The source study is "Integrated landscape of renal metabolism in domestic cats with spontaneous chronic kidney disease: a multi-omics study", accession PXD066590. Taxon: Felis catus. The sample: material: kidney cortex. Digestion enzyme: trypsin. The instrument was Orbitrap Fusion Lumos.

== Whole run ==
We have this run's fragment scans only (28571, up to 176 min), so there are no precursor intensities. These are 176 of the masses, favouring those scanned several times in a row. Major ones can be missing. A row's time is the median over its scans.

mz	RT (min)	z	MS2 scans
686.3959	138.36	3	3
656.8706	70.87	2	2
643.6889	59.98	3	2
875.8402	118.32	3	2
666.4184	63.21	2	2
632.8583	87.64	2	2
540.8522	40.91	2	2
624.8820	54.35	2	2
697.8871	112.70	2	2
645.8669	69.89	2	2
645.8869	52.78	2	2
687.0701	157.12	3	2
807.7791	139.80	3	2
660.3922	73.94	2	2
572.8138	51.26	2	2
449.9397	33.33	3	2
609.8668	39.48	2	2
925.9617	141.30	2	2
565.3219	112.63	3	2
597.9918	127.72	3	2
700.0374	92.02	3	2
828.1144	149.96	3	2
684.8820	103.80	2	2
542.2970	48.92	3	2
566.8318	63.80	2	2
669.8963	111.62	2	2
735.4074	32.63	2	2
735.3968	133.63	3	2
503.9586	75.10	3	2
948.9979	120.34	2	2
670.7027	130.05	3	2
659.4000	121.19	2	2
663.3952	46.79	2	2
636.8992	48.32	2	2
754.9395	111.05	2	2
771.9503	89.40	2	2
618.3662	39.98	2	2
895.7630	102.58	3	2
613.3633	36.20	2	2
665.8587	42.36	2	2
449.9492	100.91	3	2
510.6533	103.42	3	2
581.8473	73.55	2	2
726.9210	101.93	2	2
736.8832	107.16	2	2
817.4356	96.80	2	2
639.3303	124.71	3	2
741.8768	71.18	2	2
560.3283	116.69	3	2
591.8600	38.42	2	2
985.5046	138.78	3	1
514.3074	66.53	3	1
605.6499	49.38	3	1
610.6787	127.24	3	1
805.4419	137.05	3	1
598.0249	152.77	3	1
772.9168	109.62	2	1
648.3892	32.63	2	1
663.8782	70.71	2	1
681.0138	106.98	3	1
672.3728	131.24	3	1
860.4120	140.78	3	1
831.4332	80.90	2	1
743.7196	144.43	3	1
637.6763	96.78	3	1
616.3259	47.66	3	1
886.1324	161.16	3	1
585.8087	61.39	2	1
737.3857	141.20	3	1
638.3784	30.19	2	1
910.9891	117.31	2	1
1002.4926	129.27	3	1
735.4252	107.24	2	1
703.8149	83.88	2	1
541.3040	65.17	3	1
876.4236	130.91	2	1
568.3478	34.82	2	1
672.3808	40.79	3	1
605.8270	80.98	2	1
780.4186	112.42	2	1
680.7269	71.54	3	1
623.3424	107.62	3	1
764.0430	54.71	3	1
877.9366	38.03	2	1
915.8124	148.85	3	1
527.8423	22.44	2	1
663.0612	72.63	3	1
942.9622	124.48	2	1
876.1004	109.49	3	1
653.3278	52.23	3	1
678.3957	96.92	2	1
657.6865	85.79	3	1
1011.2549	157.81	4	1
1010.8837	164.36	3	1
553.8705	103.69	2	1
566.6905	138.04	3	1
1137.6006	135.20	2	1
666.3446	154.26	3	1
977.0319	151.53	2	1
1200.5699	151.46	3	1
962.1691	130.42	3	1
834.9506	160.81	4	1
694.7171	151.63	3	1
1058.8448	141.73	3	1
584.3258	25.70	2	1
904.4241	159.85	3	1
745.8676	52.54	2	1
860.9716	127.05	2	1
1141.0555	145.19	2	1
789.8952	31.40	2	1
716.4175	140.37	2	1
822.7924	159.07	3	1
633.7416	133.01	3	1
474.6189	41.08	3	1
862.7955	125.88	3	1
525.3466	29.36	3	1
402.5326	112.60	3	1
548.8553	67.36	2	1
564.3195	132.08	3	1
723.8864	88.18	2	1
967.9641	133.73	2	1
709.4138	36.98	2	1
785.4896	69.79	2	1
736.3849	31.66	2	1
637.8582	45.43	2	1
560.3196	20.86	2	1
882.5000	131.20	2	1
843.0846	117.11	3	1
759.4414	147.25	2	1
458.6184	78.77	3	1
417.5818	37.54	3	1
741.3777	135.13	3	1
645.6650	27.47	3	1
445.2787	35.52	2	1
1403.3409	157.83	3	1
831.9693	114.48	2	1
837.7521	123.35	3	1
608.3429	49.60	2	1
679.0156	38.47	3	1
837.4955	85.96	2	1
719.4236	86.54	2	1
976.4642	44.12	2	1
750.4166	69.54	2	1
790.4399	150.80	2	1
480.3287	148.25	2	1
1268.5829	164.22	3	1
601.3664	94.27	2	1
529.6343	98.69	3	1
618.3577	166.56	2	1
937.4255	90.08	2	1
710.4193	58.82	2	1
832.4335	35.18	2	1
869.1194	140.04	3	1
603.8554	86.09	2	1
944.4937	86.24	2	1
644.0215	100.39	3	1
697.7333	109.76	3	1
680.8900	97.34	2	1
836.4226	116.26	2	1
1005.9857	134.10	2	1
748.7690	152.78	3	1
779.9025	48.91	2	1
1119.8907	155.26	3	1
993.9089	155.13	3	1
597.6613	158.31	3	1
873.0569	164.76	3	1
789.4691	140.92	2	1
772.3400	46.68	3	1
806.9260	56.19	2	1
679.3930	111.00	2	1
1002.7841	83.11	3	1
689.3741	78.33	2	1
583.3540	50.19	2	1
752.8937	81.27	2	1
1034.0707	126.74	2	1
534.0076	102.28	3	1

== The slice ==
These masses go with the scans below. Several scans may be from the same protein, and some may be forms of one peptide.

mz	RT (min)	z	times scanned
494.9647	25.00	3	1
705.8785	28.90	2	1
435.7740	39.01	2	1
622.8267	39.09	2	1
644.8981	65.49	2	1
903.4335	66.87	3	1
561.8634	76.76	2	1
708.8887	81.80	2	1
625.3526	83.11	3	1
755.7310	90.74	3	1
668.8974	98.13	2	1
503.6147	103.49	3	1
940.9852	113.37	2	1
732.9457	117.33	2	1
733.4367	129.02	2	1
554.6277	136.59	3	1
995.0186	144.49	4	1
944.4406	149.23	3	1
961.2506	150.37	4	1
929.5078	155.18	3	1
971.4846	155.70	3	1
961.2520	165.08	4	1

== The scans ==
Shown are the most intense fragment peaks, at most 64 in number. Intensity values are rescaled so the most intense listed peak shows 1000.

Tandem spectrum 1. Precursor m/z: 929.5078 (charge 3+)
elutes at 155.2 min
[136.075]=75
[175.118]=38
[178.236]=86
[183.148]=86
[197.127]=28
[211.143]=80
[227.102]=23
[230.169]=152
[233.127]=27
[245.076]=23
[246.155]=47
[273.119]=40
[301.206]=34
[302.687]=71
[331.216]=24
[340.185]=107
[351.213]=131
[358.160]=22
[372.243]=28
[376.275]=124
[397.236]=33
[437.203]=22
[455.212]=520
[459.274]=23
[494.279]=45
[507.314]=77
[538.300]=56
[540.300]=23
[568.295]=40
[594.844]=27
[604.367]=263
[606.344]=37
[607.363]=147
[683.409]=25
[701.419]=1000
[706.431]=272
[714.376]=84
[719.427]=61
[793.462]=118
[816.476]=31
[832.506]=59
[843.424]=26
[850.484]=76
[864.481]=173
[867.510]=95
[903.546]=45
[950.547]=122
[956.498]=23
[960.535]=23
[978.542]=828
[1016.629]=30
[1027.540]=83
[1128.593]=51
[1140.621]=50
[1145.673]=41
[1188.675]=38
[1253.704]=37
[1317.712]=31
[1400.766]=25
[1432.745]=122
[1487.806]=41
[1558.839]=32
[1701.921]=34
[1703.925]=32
Proposed peptides:
  [+229.1629]-TYLVSGQPLEDIITYYPPMK[+229.1629] (99%)
What each peak is: 136.08: immonium Y | 183.15: internal-PL-28 | 211.14: internal-PL | 230.17: tag ion | 245.08: internal-ED | 273.12: internal-SGQ | 302.69: y3^2 | 331.22: b1 | 340.19: internal-PLE | 351.21: y4^2 | 358.16: internal-LED | 376.28: y1 | 455.21: internal-PLED | 494.28: b2 | 507.31: y2 | 568.30: internal-PLEDI | 604.37: y3 | 607.36: b3 | 683.41: y4-18 | 701.42: y4 | 706.43: b4 | 793.46: b5 | 850.48: b6 | 864.48: y5 | 950.55: a7 | 960.54: b7-18 | 978.54: b7 | 1027.54: y6 | 1128.59: y7 | 1188.68: b9 | 1317.71: b10 | 1432.75: b11

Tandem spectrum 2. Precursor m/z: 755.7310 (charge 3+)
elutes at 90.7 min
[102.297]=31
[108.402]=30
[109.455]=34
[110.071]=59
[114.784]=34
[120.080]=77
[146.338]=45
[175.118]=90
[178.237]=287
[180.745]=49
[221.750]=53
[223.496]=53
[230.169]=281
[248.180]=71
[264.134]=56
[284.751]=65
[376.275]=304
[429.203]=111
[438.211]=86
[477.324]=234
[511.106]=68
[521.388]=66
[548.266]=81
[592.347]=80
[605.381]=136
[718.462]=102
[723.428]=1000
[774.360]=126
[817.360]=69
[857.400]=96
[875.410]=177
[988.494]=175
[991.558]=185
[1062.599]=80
Proposed peptides:
  [+229.1629]-AC[+57.0215]SPETLSQASADLQTK[+229.1629] (99%)
What each peak is: 230.17: tag ion | 376.28: y1 | 477.32: y2 | 548.27: b3 | 605.38: y3 | 718.46: y4 | 774.36: b5 | 857.40: b6-18 | 875.41: b6 | 988.49: b7 | 991.56: y7 | 1062.60: y8

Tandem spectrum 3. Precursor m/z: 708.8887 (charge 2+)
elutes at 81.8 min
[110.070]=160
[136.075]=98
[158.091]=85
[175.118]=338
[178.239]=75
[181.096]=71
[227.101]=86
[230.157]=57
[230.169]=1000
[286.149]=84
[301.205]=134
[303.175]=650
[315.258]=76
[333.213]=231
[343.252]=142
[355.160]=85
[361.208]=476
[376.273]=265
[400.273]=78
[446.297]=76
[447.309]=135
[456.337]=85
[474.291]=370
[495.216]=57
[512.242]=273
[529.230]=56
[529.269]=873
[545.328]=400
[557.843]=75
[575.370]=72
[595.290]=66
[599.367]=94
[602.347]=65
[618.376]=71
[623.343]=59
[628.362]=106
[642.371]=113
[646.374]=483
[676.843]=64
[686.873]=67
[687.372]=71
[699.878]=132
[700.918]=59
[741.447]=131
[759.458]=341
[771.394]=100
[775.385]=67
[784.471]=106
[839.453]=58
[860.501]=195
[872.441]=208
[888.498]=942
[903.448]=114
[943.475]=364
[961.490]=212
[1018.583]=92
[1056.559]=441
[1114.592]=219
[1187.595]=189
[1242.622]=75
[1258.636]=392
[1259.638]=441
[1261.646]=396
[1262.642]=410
Proposed peptides:
  [+229.1629]-MLATLEPEQR (99%)
What each peak is: 158.09: y1-17 | 175.12: y1 | 227.10: internal-EP | 230.17: tag ion | 286.15: y2-17 | 303.18: y2 | 333.21: a1 | 355.16: internal-PEQ | 361.21: b1 | 446.30: a2 | 474.29: b2 | 512.24: y4-17 | 529.27: y4 | 545.33: b3 | 618.38: a4 | 628.36: b4-18 | 646.37: b4 | 699.88: parent-18^2 | 741.45: b5-18 | 759.46: b5 | 771.39: y6 | 860.50: a6 | 872.44: y7 | 888.50: b6 | 943.48: y8 | 1056.56: y9 | 1114.59: b8

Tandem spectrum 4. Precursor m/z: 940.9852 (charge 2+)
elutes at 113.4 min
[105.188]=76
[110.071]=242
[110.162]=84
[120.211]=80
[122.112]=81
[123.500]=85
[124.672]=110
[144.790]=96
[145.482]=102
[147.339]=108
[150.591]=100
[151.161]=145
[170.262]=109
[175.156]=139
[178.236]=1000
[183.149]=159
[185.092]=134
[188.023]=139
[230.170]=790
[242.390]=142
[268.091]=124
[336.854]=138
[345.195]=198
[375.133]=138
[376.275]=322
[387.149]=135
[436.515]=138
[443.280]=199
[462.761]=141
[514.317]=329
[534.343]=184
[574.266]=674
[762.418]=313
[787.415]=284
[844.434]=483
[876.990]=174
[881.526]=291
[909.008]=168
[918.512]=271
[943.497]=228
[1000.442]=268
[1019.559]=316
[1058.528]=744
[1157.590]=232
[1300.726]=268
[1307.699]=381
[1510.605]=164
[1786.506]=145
Proposed peptides:
  [+229.1629]-DNDPDVDLFSGTK[+229.1629] (90%)
What each peak is: 230.17: tag ion | 345.20: b1 | 376.28: y1 | 534.34: y3 | 574.27: b3 | 881.53: y6 | 1000.44: b7 | 1307.70: y10

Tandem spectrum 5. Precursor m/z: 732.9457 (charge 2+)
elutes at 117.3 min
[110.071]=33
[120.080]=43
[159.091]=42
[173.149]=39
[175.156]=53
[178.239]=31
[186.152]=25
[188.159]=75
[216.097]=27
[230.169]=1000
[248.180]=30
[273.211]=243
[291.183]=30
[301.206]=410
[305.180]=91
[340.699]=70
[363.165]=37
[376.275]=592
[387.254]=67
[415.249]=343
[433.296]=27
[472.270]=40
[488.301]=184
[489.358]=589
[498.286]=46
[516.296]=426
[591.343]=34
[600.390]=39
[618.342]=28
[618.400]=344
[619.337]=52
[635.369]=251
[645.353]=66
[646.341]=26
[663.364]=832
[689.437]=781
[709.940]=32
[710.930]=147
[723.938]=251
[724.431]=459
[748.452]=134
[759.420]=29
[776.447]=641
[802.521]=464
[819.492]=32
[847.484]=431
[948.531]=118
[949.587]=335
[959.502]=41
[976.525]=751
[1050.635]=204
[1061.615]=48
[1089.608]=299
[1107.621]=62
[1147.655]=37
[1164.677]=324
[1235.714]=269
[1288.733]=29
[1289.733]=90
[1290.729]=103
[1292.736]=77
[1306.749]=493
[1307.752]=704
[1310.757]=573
Proposed peptides:
  [+229.1629]-ANTFIAELK[+229.1629] (99%)
What each peak is: 120.08: immonium F | 216.10: internal-NT | 230.17: tag ion | 273.21: a1 | 301.21: b1 | 363.17: internal-NTF | 376.28: y1 | 387.25: a2 | 415.25: b2 | 488.30: a3 | 489.36: y2 | 498.29: b3-18 | 516.30: b3 | 600.39: y3-18 | 618.40: y3 | 635.37: a4 | 645.35: b4-18 | 646.34: b4-17 | 663.36: b4 | 689.44: y4 | 723.94: parent-18^2 | 724.43: parent-17^2 | 748.45: a5 | 759.42: b5-17 | 776.45: b5 | 802.52: y5 | 819.49: a6 | 847.48: b6 | 948.53: a7 | 949.59: y6 | 959.50: b7-17 | 976.53: b7 | 1050.64: y7 | 1061.62: a8 | 1089.61: b8 | 1147.66: y8-17 | 1164.68: y8

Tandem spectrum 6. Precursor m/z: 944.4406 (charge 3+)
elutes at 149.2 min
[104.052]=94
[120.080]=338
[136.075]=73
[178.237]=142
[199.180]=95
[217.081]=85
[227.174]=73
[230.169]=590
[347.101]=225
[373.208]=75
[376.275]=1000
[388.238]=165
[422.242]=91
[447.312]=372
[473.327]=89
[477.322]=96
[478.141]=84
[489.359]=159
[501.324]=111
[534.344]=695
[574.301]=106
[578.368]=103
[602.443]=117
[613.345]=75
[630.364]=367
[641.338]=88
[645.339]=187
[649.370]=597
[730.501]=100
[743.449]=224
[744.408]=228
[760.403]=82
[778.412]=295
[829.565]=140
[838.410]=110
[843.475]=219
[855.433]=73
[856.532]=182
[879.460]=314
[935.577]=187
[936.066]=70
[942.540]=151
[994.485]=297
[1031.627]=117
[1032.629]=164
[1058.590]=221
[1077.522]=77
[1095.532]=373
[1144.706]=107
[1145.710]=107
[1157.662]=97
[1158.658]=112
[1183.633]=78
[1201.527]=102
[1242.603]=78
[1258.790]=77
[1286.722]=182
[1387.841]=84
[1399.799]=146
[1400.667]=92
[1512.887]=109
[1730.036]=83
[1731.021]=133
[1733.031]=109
Proposed peptides:
  LLNNWDVC[+57.0215]ADMVGTFTDTEDSAK[+229.1629] (99%)
What each peak is: 104.05: immonium M | 120.08: immonium F | 199.18: a2 | 217.08: internal-TD | 227.17: b2 | 230.17: tag ion | 347.10: internal-C[+57.0215]AD | 376.28: y1 | 447.31: y2 | 478.14: internal-C[+57.0215]ADM | 534.34: y3 | 613.35: a5 | 641.34: b5 | 649.37: y4 | 760.40: y5-18 | 778.41: y5 | 838.41: b7-17 | 855.43: b7 | 879.46: y6 | 994.49: y7 | 1077.52: y8-18 | 1095.53: y8 | 1201.53: b10 | 1242.60: y9 | 1400.67: y11

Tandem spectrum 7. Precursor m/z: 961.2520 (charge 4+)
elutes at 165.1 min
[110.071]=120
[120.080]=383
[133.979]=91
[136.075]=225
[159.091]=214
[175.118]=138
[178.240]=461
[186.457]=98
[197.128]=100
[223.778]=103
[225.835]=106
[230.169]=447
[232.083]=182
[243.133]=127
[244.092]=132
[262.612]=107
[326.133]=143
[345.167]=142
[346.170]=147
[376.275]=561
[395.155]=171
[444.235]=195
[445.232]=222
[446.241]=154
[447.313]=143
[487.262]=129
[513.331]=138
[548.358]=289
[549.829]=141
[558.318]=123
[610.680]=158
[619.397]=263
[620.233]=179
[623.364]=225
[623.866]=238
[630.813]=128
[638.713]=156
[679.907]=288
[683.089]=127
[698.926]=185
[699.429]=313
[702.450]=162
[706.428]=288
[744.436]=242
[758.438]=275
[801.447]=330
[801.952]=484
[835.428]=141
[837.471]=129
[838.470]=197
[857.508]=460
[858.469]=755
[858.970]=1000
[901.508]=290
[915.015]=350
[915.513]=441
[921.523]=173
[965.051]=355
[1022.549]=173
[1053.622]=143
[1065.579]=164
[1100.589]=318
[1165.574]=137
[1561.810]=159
Proposed peptides:
  [+229.1629]-K[+229.1629]DPEGLFLQDNIVAEFSVDEN[+0.9840]GQMSATAK[+229.1629] (40%)
  [+229.1629]-K[+229.1629]DPEGLFLQDN[+0.9840]IVAEFSVDENGQMSATAK[+229.1629] (25%)
  [+229.1629]-K[+229.1629]DPEGLFLQ[+0.9840]DNIVAEFSVDENGQMSATAK[+229.1629] (15%)
  [+229.1629]-K[+229.1629]DPEGLFLQDNIVAEFSVDENGQMSATAK[+229.1629] at M+1 (10%)
What each peak is, taking the likeliest candidate: 120.08: immonium F | 230.17: tag ion | 376.28: y1 | 447.31: y2 | 548.36: y3 | 549.83: b6^2 | 619.40: y4 | 623.36: b7^2 | 623.87: b7^2 isotope | 679.91: b8^2 | 702.45: b2 | 706.43: y5 | 801.45: b10^2 | 801.95: b10^2 isotope | 837.47: y6 | 858.47: b11^2 | 858.97: b11^2 isotope | 915.02: b12^2 | 915.51: b12^2 isotope | 1022.55: y8

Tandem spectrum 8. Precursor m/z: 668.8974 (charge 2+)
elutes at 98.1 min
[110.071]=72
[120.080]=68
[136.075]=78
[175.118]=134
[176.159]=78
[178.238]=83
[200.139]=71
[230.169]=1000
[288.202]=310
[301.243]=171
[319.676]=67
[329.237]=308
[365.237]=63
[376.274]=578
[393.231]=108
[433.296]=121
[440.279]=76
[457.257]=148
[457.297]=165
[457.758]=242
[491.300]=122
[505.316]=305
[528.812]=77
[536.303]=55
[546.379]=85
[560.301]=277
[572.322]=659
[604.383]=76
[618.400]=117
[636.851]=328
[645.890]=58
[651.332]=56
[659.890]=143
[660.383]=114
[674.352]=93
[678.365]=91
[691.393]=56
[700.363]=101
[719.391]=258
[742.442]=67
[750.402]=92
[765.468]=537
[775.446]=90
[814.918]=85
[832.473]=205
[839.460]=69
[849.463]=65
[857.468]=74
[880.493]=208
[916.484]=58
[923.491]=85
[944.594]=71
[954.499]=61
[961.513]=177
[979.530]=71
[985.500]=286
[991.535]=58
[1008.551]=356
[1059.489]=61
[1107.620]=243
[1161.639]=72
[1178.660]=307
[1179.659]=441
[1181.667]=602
Proposed peptides:
  [+229.1629]-VQDFIEK[+229.1629] (99%)
What each peak is: 120.08: immonium F | 230.17: tag ion | 301.24: a1 | 329.24: b1 | 376.27: y1 | 457.30: b2 | 505.32: y2 | 572.32: b3 | 618.40: y3 | 659.89: parent-18^2 | 660.38: parent-17^2 | 691.39: a4 | 719.39: b4 | 765.47: y4 | 832.47: b5 | 880.49: y5 | 961.51: b6 | 1008.55: y6

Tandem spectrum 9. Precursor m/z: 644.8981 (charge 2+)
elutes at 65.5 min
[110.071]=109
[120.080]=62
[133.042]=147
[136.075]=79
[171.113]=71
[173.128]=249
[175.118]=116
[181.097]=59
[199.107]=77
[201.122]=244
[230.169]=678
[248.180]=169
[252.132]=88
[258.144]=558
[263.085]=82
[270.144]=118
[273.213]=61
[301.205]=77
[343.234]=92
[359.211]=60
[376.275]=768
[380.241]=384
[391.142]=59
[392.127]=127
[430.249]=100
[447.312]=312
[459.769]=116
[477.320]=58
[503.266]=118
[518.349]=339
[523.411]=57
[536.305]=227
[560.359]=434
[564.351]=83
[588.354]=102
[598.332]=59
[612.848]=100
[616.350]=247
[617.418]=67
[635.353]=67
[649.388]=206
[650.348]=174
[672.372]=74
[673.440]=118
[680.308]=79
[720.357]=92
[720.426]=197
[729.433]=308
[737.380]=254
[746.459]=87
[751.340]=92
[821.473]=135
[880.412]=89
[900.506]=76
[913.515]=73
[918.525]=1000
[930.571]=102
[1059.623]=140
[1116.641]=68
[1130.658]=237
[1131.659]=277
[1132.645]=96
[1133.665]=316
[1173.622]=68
Proposed peptides:
  [+229.1629]-EGSLLPSK[+229.1629] (95%)
What each peak is: 230.17: tag ion | 258.14: internal-GSL | 359.21: b1 | 376.28: y1 | 503.27: b3 | 560.36: y3 | 588.35: a4 | 598.33: b4-18 | 616.35: b4 | 673.44: y4 | 729.43: b5 | 913.52: b7 | 930.57: y7

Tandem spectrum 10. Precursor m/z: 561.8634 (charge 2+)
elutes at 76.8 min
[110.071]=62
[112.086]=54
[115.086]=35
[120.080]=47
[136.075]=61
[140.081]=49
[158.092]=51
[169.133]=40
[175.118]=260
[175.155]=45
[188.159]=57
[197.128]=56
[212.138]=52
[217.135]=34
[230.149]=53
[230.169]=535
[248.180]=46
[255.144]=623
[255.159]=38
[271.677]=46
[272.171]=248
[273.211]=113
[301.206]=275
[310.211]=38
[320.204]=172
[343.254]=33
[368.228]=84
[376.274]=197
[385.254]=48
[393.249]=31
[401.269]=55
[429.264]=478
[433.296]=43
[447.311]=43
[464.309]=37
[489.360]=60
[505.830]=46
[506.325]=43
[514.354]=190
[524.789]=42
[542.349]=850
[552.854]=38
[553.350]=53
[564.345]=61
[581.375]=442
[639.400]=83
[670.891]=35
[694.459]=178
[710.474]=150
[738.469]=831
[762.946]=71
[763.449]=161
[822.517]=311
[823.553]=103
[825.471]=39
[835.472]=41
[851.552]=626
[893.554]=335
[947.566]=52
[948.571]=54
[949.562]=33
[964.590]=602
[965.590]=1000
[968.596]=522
Proposed peptides:
  [+229.1629]-AQLPVLPR (99%)
What each peak is: 112.09: immonium R-17 | 158.09: y1-17 | 169.13: internal-PV-28 | 175.12: y1 | 197.13: internal-PV | 230.17: tag ion | 255.14: y2-17 | 272.17: y2 | 273.21: a1 | 301.21: b1 | 310.21: internal-LPV | 368.23: y3-17 | 385.25: y3 | 401.27: a2 | 429.26: b2 | 514.35: a3 | 542.35: b3 | 552.85: parent-18^2 | 553.35: parent-17^2 | 564.35: y5-17 | 581.38: y5 | 639.40: b4 | 694.46: y6 | 710.47: a5 | 738.47: b5 | 822.52: y7 | 823.55: a6 | 851.55: b6

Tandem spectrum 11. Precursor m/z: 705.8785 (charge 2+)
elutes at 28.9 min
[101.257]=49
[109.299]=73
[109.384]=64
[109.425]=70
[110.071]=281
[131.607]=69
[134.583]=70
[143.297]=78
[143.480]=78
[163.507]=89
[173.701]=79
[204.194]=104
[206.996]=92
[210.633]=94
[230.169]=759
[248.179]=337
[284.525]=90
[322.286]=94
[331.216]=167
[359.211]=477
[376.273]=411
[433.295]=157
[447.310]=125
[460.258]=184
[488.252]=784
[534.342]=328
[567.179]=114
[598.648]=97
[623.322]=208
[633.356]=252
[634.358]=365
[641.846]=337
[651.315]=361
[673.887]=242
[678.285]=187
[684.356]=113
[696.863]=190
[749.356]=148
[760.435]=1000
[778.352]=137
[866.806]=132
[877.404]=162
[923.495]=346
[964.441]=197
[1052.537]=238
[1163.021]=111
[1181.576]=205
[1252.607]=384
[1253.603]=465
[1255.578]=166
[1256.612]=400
Proposed peptides: none found

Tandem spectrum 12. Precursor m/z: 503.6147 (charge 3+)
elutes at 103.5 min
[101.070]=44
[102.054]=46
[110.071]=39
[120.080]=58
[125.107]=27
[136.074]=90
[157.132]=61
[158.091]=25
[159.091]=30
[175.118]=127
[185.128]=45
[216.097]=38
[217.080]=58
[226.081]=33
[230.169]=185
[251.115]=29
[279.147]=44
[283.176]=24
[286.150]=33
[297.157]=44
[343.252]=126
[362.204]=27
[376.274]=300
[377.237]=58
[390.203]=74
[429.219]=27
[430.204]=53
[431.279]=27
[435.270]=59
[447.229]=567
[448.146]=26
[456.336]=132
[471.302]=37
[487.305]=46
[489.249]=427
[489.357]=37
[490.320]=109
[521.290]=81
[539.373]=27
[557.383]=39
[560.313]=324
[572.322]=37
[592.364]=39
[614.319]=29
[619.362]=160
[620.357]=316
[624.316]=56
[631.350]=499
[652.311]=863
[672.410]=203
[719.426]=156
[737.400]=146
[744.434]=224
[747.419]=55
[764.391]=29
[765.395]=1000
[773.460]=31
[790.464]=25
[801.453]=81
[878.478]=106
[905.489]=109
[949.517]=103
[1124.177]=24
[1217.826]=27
Proposed peptides:
  [+229.1629]-GSDYLIALGSQR (99%)
What each peak is: 101.07: immonium Q | 136.07: immonium Y | 157.13: internal-IA-28 | 158.09: y1-17 | 175.12: y1 | 185.13: internal-IA | 216.10: internal-SQ | 230.17: tag ion | 286.15: y2-17 | 390.20: y3 | 429.22: y4-18 | 430.20: y4-17 | 447.23: y4 | 489.25: b3 | 560.31: y5 | 614.32: y6-17 | 624.32: a4 | 631.35: y6 | 652.31: b4 | 737.40: a5 | 744.43: y7 | 765.40: b5 | 878.48: b6 | 949.52: b7

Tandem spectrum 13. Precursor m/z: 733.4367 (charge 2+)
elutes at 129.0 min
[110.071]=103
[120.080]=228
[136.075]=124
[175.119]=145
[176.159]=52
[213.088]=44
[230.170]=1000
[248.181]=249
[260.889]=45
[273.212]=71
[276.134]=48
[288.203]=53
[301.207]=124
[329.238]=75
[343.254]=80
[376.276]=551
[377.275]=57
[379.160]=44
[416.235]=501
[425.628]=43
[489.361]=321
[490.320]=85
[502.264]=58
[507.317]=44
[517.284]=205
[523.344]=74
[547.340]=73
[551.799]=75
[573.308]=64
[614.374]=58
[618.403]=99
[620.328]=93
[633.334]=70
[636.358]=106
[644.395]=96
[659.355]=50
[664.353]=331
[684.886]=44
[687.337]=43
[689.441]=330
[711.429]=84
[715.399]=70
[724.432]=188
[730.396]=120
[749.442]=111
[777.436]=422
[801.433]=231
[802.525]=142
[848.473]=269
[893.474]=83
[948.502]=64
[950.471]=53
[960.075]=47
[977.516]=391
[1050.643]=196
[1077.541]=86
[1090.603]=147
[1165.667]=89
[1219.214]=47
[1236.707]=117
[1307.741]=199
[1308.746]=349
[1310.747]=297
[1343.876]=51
Against scan 5, this peptide measures about 0.98 Da heavier. Shared peaks include scan 5's b1, y1, y2, y3, y4, y5 and y7. Moved by the same mass: that scan's b2 to 416.24, b3 to 517.28, b4 to 664.35, b5 to 777.44, b6 to 848.47.
Proposed peptides:
  [+229.1629]-AN[+0.9840]TFIAELK[+229.1629] (99%)
What each peak is: 120.08: immonium F | 230.17: tag ion | 273.21: a1 | 301.21: b1 | 376.28: y1 | 416.24: b2 | 489.36: y2 | 517.28: b3 | 618.40: y3 | 636.36: a4 | 664.35: b4 | 689.44: y4 | 724.43: parent-18^2 | 749.44: a5 | 777.44: b5 | 802.53: y5 | 848.47: b6 | 977.52: b7 | 1050.64: y7 | 1090.60: b8 | 1165.67: y8

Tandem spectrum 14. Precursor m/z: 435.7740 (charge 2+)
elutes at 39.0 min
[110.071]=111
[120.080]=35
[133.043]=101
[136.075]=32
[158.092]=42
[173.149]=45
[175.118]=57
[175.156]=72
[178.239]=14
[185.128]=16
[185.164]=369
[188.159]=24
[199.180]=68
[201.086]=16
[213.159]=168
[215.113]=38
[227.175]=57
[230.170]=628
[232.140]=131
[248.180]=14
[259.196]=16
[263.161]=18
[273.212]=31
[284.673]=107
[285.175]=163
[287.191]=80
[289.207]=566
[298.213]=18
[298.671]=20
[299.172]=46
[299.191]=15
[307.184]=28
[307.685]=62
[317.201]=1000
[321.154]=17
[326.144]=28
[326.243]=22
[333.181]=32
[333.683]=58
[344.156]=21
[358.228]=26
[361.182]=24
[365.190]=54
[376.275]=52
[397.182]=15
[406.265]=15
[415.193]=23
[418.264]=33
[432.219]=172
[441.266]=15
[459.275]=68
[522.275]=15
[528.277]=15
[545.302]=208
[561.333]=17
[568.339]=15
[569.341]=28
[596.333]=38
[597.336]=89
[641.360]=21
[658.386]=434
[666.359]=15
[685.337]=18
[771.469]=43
Proposed peptides: no reliable match

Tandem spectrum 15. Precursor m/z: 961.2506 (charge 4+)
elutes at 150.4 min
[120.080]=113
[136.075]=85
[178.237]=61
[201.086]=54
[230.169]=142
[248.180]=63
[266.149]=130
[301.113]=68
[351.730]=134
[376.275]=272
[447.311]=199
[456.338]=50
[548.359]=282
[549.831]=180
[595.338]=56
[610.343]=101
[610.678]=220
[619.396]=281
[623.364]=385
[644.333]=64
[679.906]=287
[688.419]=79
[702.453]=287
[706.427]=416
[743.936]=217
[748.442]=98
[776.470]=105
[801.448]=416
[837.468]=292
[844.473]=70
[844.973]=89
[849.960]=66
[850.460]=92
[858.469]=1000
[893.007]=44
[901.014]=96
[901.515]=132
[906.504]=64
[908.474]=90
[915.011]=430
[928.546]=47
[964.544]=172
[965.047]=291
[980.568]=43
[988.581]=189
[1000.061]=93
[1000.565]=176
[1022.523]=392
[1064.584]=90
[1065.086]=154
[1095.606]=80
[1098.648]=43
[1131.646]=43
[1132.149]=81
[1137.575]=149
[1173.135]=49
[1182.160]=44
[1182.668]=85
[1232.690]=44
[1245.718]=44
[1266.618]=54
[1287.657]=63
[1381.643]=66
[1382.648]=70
Proposed peptides:
  [+229.1629]-K[+229.1629]DPEGLFLQDNIVAEFSVDEN[+0.9840]GQMSATAK[+229.1629] (95%)
What each peak is: 120.08: immonium F | 201.09: internal-AE | 230.17: tag ion | 301.11: internal-N[+0.9840]GQ | 351.73: b2^2 | 376.28: y1 | 447.31: y2 | 548.36: y3 | 549.83: b6^2 | 619.40: y4 | 623.36: b7^2 | 679.91: b8^2 | 688.42: y5-18 | 702.45: b2 | 706.43: y5 | 743.94: b9^2 | 801.45: b10^2 | 837.47: y6 | 849.96: b11-17^2 | 850.46: b11-17^2 isotope | 858.47: b11^2 | 906.50: b12-17^2 | 915.01: b12^2 | 928.55: b4 | 964.54: b13^2 | 965.05: b13^2 isotope | 1000.06: b14^2 | 1000.57: b14^2 isotope | 1064.58: b15^2 | 1065.09: b15^2 isotope | 1098.65: b6 | 1137.58: y9 | 1245.72: b7 | 1266.62: y10 | 1381.64: y11 | 1382.65: y11 isotope

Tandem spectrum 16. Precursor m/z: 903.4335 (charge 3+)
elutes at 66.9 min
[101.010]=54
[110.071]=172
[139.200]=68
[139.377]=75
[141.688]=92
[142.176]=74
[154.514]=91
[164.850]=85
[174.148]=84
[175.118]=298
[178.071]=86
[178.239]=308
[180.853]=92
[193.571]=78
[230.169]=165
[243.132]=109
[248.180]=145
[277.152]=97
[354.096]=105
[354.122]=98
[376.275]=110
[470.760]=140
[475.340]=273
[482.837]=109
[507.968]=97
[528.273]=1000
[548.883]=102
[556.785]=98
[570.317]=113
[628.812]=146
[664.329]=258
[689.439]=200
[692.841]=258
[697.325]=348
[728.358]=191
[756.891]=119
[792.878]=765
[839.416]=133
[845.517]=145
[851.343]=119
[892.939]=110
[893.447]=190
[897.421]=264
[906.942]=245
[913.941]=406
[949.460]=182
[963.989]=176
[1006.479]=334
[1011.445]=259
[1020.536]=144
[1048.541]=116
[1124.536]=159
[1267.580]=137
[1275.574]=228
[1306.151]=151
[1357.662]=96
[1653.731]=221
Proposed peptides:
  [+229.1629]-GSGRPAGGADGSGAGAELEANPFYDR (99%)
What each peak is: 175.12: y1 | 230.17: tag ion | 243.13: internal-EL | 470.76: b9^2 | 528.27: b10^2 | 556.79: b11^2 | 570.32: b4-17 | 628.81: b13^2 | 664.33: b14^2 | 692.84: b15^2 | 697.33: y5 | 728.36: b16^2 | 792.88: b17^2 | 897.42: parent-18^3 | 913.94: b19^2 | 949.46: b20^2 | 1006.48: b21^2 | 1011.45: y8 | 1124.54: y9 | 1267.58: b25^2 | 1653.73: y16

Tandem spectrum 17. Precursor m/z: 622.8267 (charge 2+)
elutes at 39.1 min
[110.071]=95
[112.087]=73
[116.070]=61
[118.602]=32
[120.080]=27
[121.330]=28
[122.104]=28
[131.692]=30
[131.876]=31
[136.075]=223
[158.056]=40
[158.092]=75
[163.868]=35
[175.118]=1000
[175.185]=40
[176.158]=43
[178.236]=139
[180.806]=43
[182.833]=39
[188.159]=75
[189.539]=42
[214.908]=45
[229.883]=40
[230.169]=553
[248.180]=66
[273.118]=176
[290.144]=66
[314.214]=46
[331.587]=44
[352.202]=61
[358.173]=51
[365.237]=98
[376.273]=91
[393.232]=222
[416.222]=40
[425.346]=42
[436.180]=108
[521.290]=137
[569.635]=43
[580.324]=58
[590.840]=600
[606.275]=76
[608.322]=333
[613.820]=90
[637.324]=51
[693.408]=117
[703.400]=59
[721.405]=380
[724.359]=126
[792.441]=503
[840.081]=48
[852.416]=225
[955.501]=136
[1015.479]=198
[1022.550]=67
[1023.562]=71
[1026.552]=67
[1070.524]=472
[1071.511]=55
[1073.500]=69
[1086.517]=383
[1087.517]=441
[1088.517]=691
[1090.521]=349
Proposed peptides:
  [+229.1629]-YQSLAYDR (99%)
What each peak is: 112.09: immonium R-17 | 136.08: immonium Y | 158.09: y1-17 | 175.12: y1 | 230.17: tag ion | 273.12: y2-17 | 290.14: y2 | 365.24: a1 | 393.23: b1 | 436.18: y3-17 | 521.29: b2 | 580.32: a3 | 608.32: b3 | 613.82: parent-18^2 | 637.32: y5 | 693.41: a4 | 703.40: b4-18 | 721.41: b4 | 724.36: y6 | 792.44: b5 | 852.42: y7 | 955.50: b6 | 1070.52: b7

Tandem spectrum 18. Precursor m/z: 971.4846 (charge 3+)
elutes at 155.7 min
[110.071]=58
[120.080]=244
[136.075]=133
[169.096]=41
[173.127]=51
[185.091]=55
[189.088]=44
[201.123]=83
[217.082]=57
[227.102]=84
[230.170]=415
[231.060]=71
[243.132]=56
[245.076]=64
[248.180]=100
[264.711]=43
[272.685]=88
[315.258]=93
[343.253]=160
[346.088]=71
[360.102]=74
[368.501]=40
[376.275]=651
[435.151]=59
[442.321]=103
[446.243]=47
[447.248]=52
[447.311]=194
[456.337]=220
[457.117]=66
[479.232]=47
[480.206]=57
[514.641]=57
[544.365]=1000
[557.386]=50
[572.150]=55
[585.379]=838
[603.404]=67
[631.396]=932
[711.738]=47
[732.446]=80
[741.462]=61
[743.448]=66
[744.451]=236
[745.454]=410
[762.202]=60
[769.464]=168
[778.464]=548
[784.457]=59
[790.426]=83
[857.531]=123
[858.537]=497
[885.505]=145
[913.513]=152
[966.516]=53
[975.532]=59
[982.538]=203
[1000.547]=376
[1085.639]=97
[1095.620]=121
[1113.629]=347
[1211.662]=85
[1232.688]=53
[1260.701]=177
Proposed peptides:
  [+229.1629]-LLEPSSGSLFGDDEDDDLFSPAK[+229.1629] (99%)
What each peak is: 120.08: immonium F | 169.10: internal-PA | 173.13: internal-SL-28 | 185.09: internal-PS | 201.12: internal-SL | 217.08: internal-DE-28 | 227.10: internal-EP | 230.17: tag ion | 231.06: internal-DD | 243.13: internal-LE | 245.08: internal-DE | 272.69: y3^2 | 315.26: a1 | 343.25: b1 | 346.09: internal-DDD | 360.10: internal-DDE | 376.28: y1 | 435.15: internal-FGDD | 447.31: y2 | 456.34: b2 | 544.37: y3 | 557.39: a3 | 585.38: b3 | 631.40: y4 | 769.46: b5 | 778.46: y5 | 913.51: b7 | 982.54: b8-18 | 1000.55: b8 | 1085.64: a9 | 1095.62: b9-18 | 1113.63: b9 | 1260.70: b10

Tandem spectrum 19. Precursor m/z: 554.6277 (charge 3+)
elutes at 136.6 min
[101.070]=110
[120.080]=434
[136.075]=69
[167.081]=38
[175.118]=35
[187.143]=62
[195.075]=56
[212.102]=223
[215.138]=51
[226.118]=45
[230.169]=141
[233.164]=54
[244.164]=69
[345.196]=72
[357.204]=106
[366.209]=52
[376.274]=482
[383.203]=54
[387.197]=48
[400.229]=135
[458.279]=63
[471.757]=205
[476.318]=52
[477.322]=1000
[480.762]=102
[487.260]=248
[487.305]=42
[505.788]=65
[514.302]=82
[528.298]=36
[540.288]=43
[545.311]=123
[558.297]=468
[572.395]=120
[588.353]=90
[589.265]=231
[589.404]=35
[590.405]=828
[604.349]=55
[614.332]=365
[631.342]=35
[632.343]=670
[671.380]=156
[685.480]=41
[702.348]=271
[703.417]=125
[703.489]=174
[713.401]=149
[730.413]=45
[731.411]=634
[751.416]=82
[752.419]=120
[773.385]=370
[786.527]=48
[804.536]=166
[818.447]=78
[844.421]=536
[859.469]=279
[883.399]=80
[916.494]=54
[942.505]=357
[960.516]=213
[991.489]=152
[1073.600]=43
Proposed peptides:
  [+229.1629]-DEDLAAFLASPAGR (99%)
What each peak is: 120.08: immonium F | 175.12: y1 | 226.12: internal-PAG | 230.17: tag ion | 345.20: b1 | 383.20: y4-17 | 400.23: y4 | 471.76: y10-18^2 | 480.76: y10^2 | 487.26: y5 | 528.30: y11-18^2 | 540.29: y6-18 | 558.30: y6 | 589.27: b3 | 671.38: y7 | 702.35: b4 | 773.39: b5 | 818.45: y8 | 844.42: b6 | 942.51: y10-18 | 960.52: y10 | 991.49: b7 | 1073.60: y11

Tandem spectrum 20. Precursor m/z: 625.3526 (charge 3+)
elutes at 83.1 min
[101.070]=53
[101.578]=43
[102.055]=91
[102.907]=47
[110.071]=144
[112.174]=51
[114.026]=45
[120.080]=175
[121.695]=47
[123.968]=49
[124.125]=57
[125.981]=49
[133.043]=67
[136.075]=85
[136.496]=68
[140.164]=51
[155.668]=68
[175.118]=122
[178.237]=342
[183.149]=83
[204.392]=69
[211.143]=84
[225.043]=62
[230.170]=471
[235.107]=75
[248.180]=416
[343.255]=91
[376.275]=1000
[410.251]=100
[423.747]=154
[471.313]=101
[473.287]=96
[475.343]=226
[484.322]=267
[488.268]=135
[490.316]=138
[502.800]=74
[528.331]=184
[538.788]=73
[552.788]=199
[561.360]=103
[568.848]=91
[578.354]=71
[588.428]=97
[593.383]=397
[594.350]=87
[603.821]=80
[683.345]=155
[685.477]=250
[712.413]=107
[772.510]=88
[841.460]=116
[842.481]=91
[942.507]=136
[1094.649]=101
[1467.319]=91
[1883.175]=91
Proposed peptides:
  [+229.1629]-LQGPSETC[+57.0215]SPLVK[+229.1629] (99%)
What each peak is: 101.07: immonium Q | 102.06: immonium E | 133.04: immonium C(cam) | 230.17: tag ion | 343.26: b1 | 376.28: y1 | 471.31: b2 | 475.34: y2 | 528.33: b3 | 588.43: y3 | 685.48: y4 | 712.41: b5 | 772.51: y5 | 841.46: b6 | 942.51: b7

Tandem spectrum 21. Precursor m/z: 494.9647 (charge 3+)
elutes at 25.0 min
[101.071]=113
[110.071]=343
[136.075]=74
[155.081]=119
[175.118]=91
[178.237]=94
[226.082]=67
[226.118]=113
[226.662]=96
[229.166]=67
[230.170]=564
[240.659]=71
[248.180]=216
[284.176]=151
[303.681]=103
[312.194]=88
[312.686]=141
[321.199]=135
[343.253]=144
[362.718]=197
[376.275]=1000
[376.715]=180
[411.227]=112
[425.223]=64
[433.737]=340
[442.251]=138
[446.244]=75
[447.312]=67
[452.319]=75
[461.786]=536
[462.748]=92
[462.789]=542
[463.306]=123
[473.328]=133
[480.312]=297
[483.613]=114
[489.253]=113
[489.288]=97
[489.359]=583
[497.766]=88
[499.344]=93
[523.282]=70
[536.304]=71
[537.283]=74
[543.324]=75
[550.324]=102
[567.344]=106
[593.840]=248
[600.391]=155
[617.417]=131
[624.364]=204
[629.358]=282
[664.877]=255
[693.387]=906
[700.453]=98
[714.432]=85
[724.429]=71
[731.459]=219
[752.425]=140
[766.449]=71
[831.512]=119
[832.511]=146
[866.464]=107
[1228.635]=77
Proposed peptides:
  [+229.1629]-LHSGQNQLK[+229.1629] (99%)
What each peak is: 101.07: immonium Q | 110.07: immonium H | 230.17: tag ion | 240.66: b2^2 | 284.18: b3^2 | 303.68: b4-18^2 | 312.69: b4^2 | 343.25: b1 | 376.28: y1 | 376.72: b5^2 | 425.22: b6-17^2 | 433.74: b6^2 | 452.32: a2 | 480.31: b2 | 489.25: b7-17^2 | 489.29: parent-17^3 | 489.36: y2 | 497.77: b7^2 | 567.34: b3 | 600.39: y3-17 | 617.42: y3 | 624.36: b4 | 714.43: y4-17 | 724.43: a5 | 731.46: y4 | 752.43: b5 | 866.46: b6

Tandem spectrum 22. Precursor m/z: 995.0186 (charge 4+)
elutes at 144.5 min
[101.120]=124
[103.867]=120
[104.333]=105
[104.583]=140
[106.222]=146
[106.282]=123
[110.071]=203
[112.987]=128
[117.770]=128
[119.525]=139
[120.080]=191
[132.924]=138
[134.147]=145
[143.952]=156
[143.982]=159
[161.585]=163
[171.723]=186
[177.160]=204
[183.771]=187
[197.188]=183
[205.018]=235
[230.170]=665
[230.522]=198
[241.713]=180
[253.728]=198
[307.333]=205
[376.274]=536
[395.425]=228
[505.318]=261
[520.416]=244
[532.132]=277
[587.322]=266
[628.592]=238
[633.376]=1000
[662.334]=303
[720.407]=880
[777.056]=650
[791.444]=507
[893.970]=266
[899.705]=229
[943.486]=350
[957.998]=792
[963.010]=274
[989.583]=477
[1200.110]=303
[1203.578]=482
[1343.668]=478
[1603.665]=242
Proposed peptides:
  [+229.1629]-EVELNEMEPEK[+229.1629]QPMNAASGAAMAVVVASGAEK[+229.1629] at M+2 (90%)
What each peak is: 230.17: tag ion | 376.27: y1 | 505.32: y2 | 587.32: b3 | 633.38: y4 | 720.41: y5 | 791.44: y6 | 893.97: b11^2 | 943.49: b6 | 958.00: b12^2 | 989.58: y8 | 1200.11: b17^2 | 1203.58: b8

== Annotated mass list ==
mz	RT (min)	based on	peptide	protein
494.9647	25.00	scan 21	[+229.1629]-LHSGQNQLK[+229.1629]	ALDH18A1
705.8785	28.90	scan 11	unassigned	-
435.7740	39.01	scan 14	unassigned	-
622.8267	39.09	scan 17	[+229.1629]-YQSLAYDR	PRLR
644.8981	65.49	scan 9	[+229.1629]-EGSLLPSK[+229.1629]	FAM21/CAPZIP domain-containing protein (A0ABI7WTT3)
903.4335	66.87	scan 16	[+229.1629]-GSGRPAGGADGSGAGAELEANPFYDR	ATPAF1
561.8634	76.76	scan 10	[+229.1629]-AQLPVLPR	FAHD2A
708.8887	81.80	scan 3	[+229.1629]-MLATLEPEQR	ALDH18A1
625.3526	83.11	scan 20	[+229.1629]-LQGPSETC[+57.0215]SPLVK[+229.1629]	C2 domain-containing protein (A0ABI7WNX7)
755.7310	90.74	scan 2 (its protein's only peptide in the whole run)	[+229.1629]-AC[+57.0215]SPETLSQASADLQTK[+229.1629]	TRIM25 (rests on one peptide)
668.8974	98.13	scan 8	[+229.1629]-VQDFIEK[+229.1629]	PLBD1
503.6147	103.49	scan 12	[+229.1629]-GSDYLIALGSQR	PDXK
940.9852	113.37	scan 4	[+229.1629]-DNDPDVDLFSGTK[+229.1629]	FAM21/CAPZIP domain-containing protein (A0ABI7WTT3)
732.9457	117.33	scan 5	[+229.1629]-ANTFIAELK[+229.1629]	MDH2
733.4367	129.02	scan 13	[+229.1629]-AN[+0.9840]TFIAELK[+229.1629]	MDH2
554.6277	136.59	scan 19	[+229.1629]-DEDLAAFLASPAGR	AMN
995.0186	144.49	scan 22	[+229.1629]-EVELNEMEPEK[+229.1629]QPMNAASGAAMAVVVASGAEK[+229.1629] at M+2	SLC3A2
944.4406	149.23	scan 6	LLNNWDVC[+57.0215]ADMVGTFTDTEDSAK[+229.1629]	RBP4
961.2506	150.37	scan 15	[+229.1629]-K[+229.1629]DPEGLFLQDNIVAEFSVDEN[+0.9840]GQMSATAK[+229.1629]	RBP4
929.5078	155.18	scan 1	[+229.1629]-TYLVSGQPLEDIITYYPPMK[+229.1629]	PTGES2
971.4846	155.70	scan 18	[+229.1629]-LLEPSSGSLFGDDEDDDLFSPAK[+229.1629]	FAM21/CAPZIP domain-containing protein (A0ABI7WTT3)
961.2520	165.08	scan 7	[+229.1629]-K[+229.1629]DPEGLFLQDNIVAEFSVDEN[+0.9840]GQMSATAK[+229.1629] (modification uncertain)	RBP4

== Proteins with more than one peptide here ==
- Scans 3 and 21: 2 peptides of Delta-1-pyrroline-5-carboxylate synthase (ALDH18A1, A0ABI7WVH9). These scans cover residues 143-151 and 378-387 of its 797 residues.
- Scans 4, 9 and 18: 3 peptides of FAM21/CAPZIP domain-containing protein (LOC101096765, A0ABI7WTT3). These scans cover residues 549-556, 845-857 and 861-883 of its 1332 residues.
- Scans 6, 7 and 15: 2 peptides of Retinol binding protein 4 (RBP4, M5AXY1). These scans cover residues 48-76 and 81-103 of its 201 residues.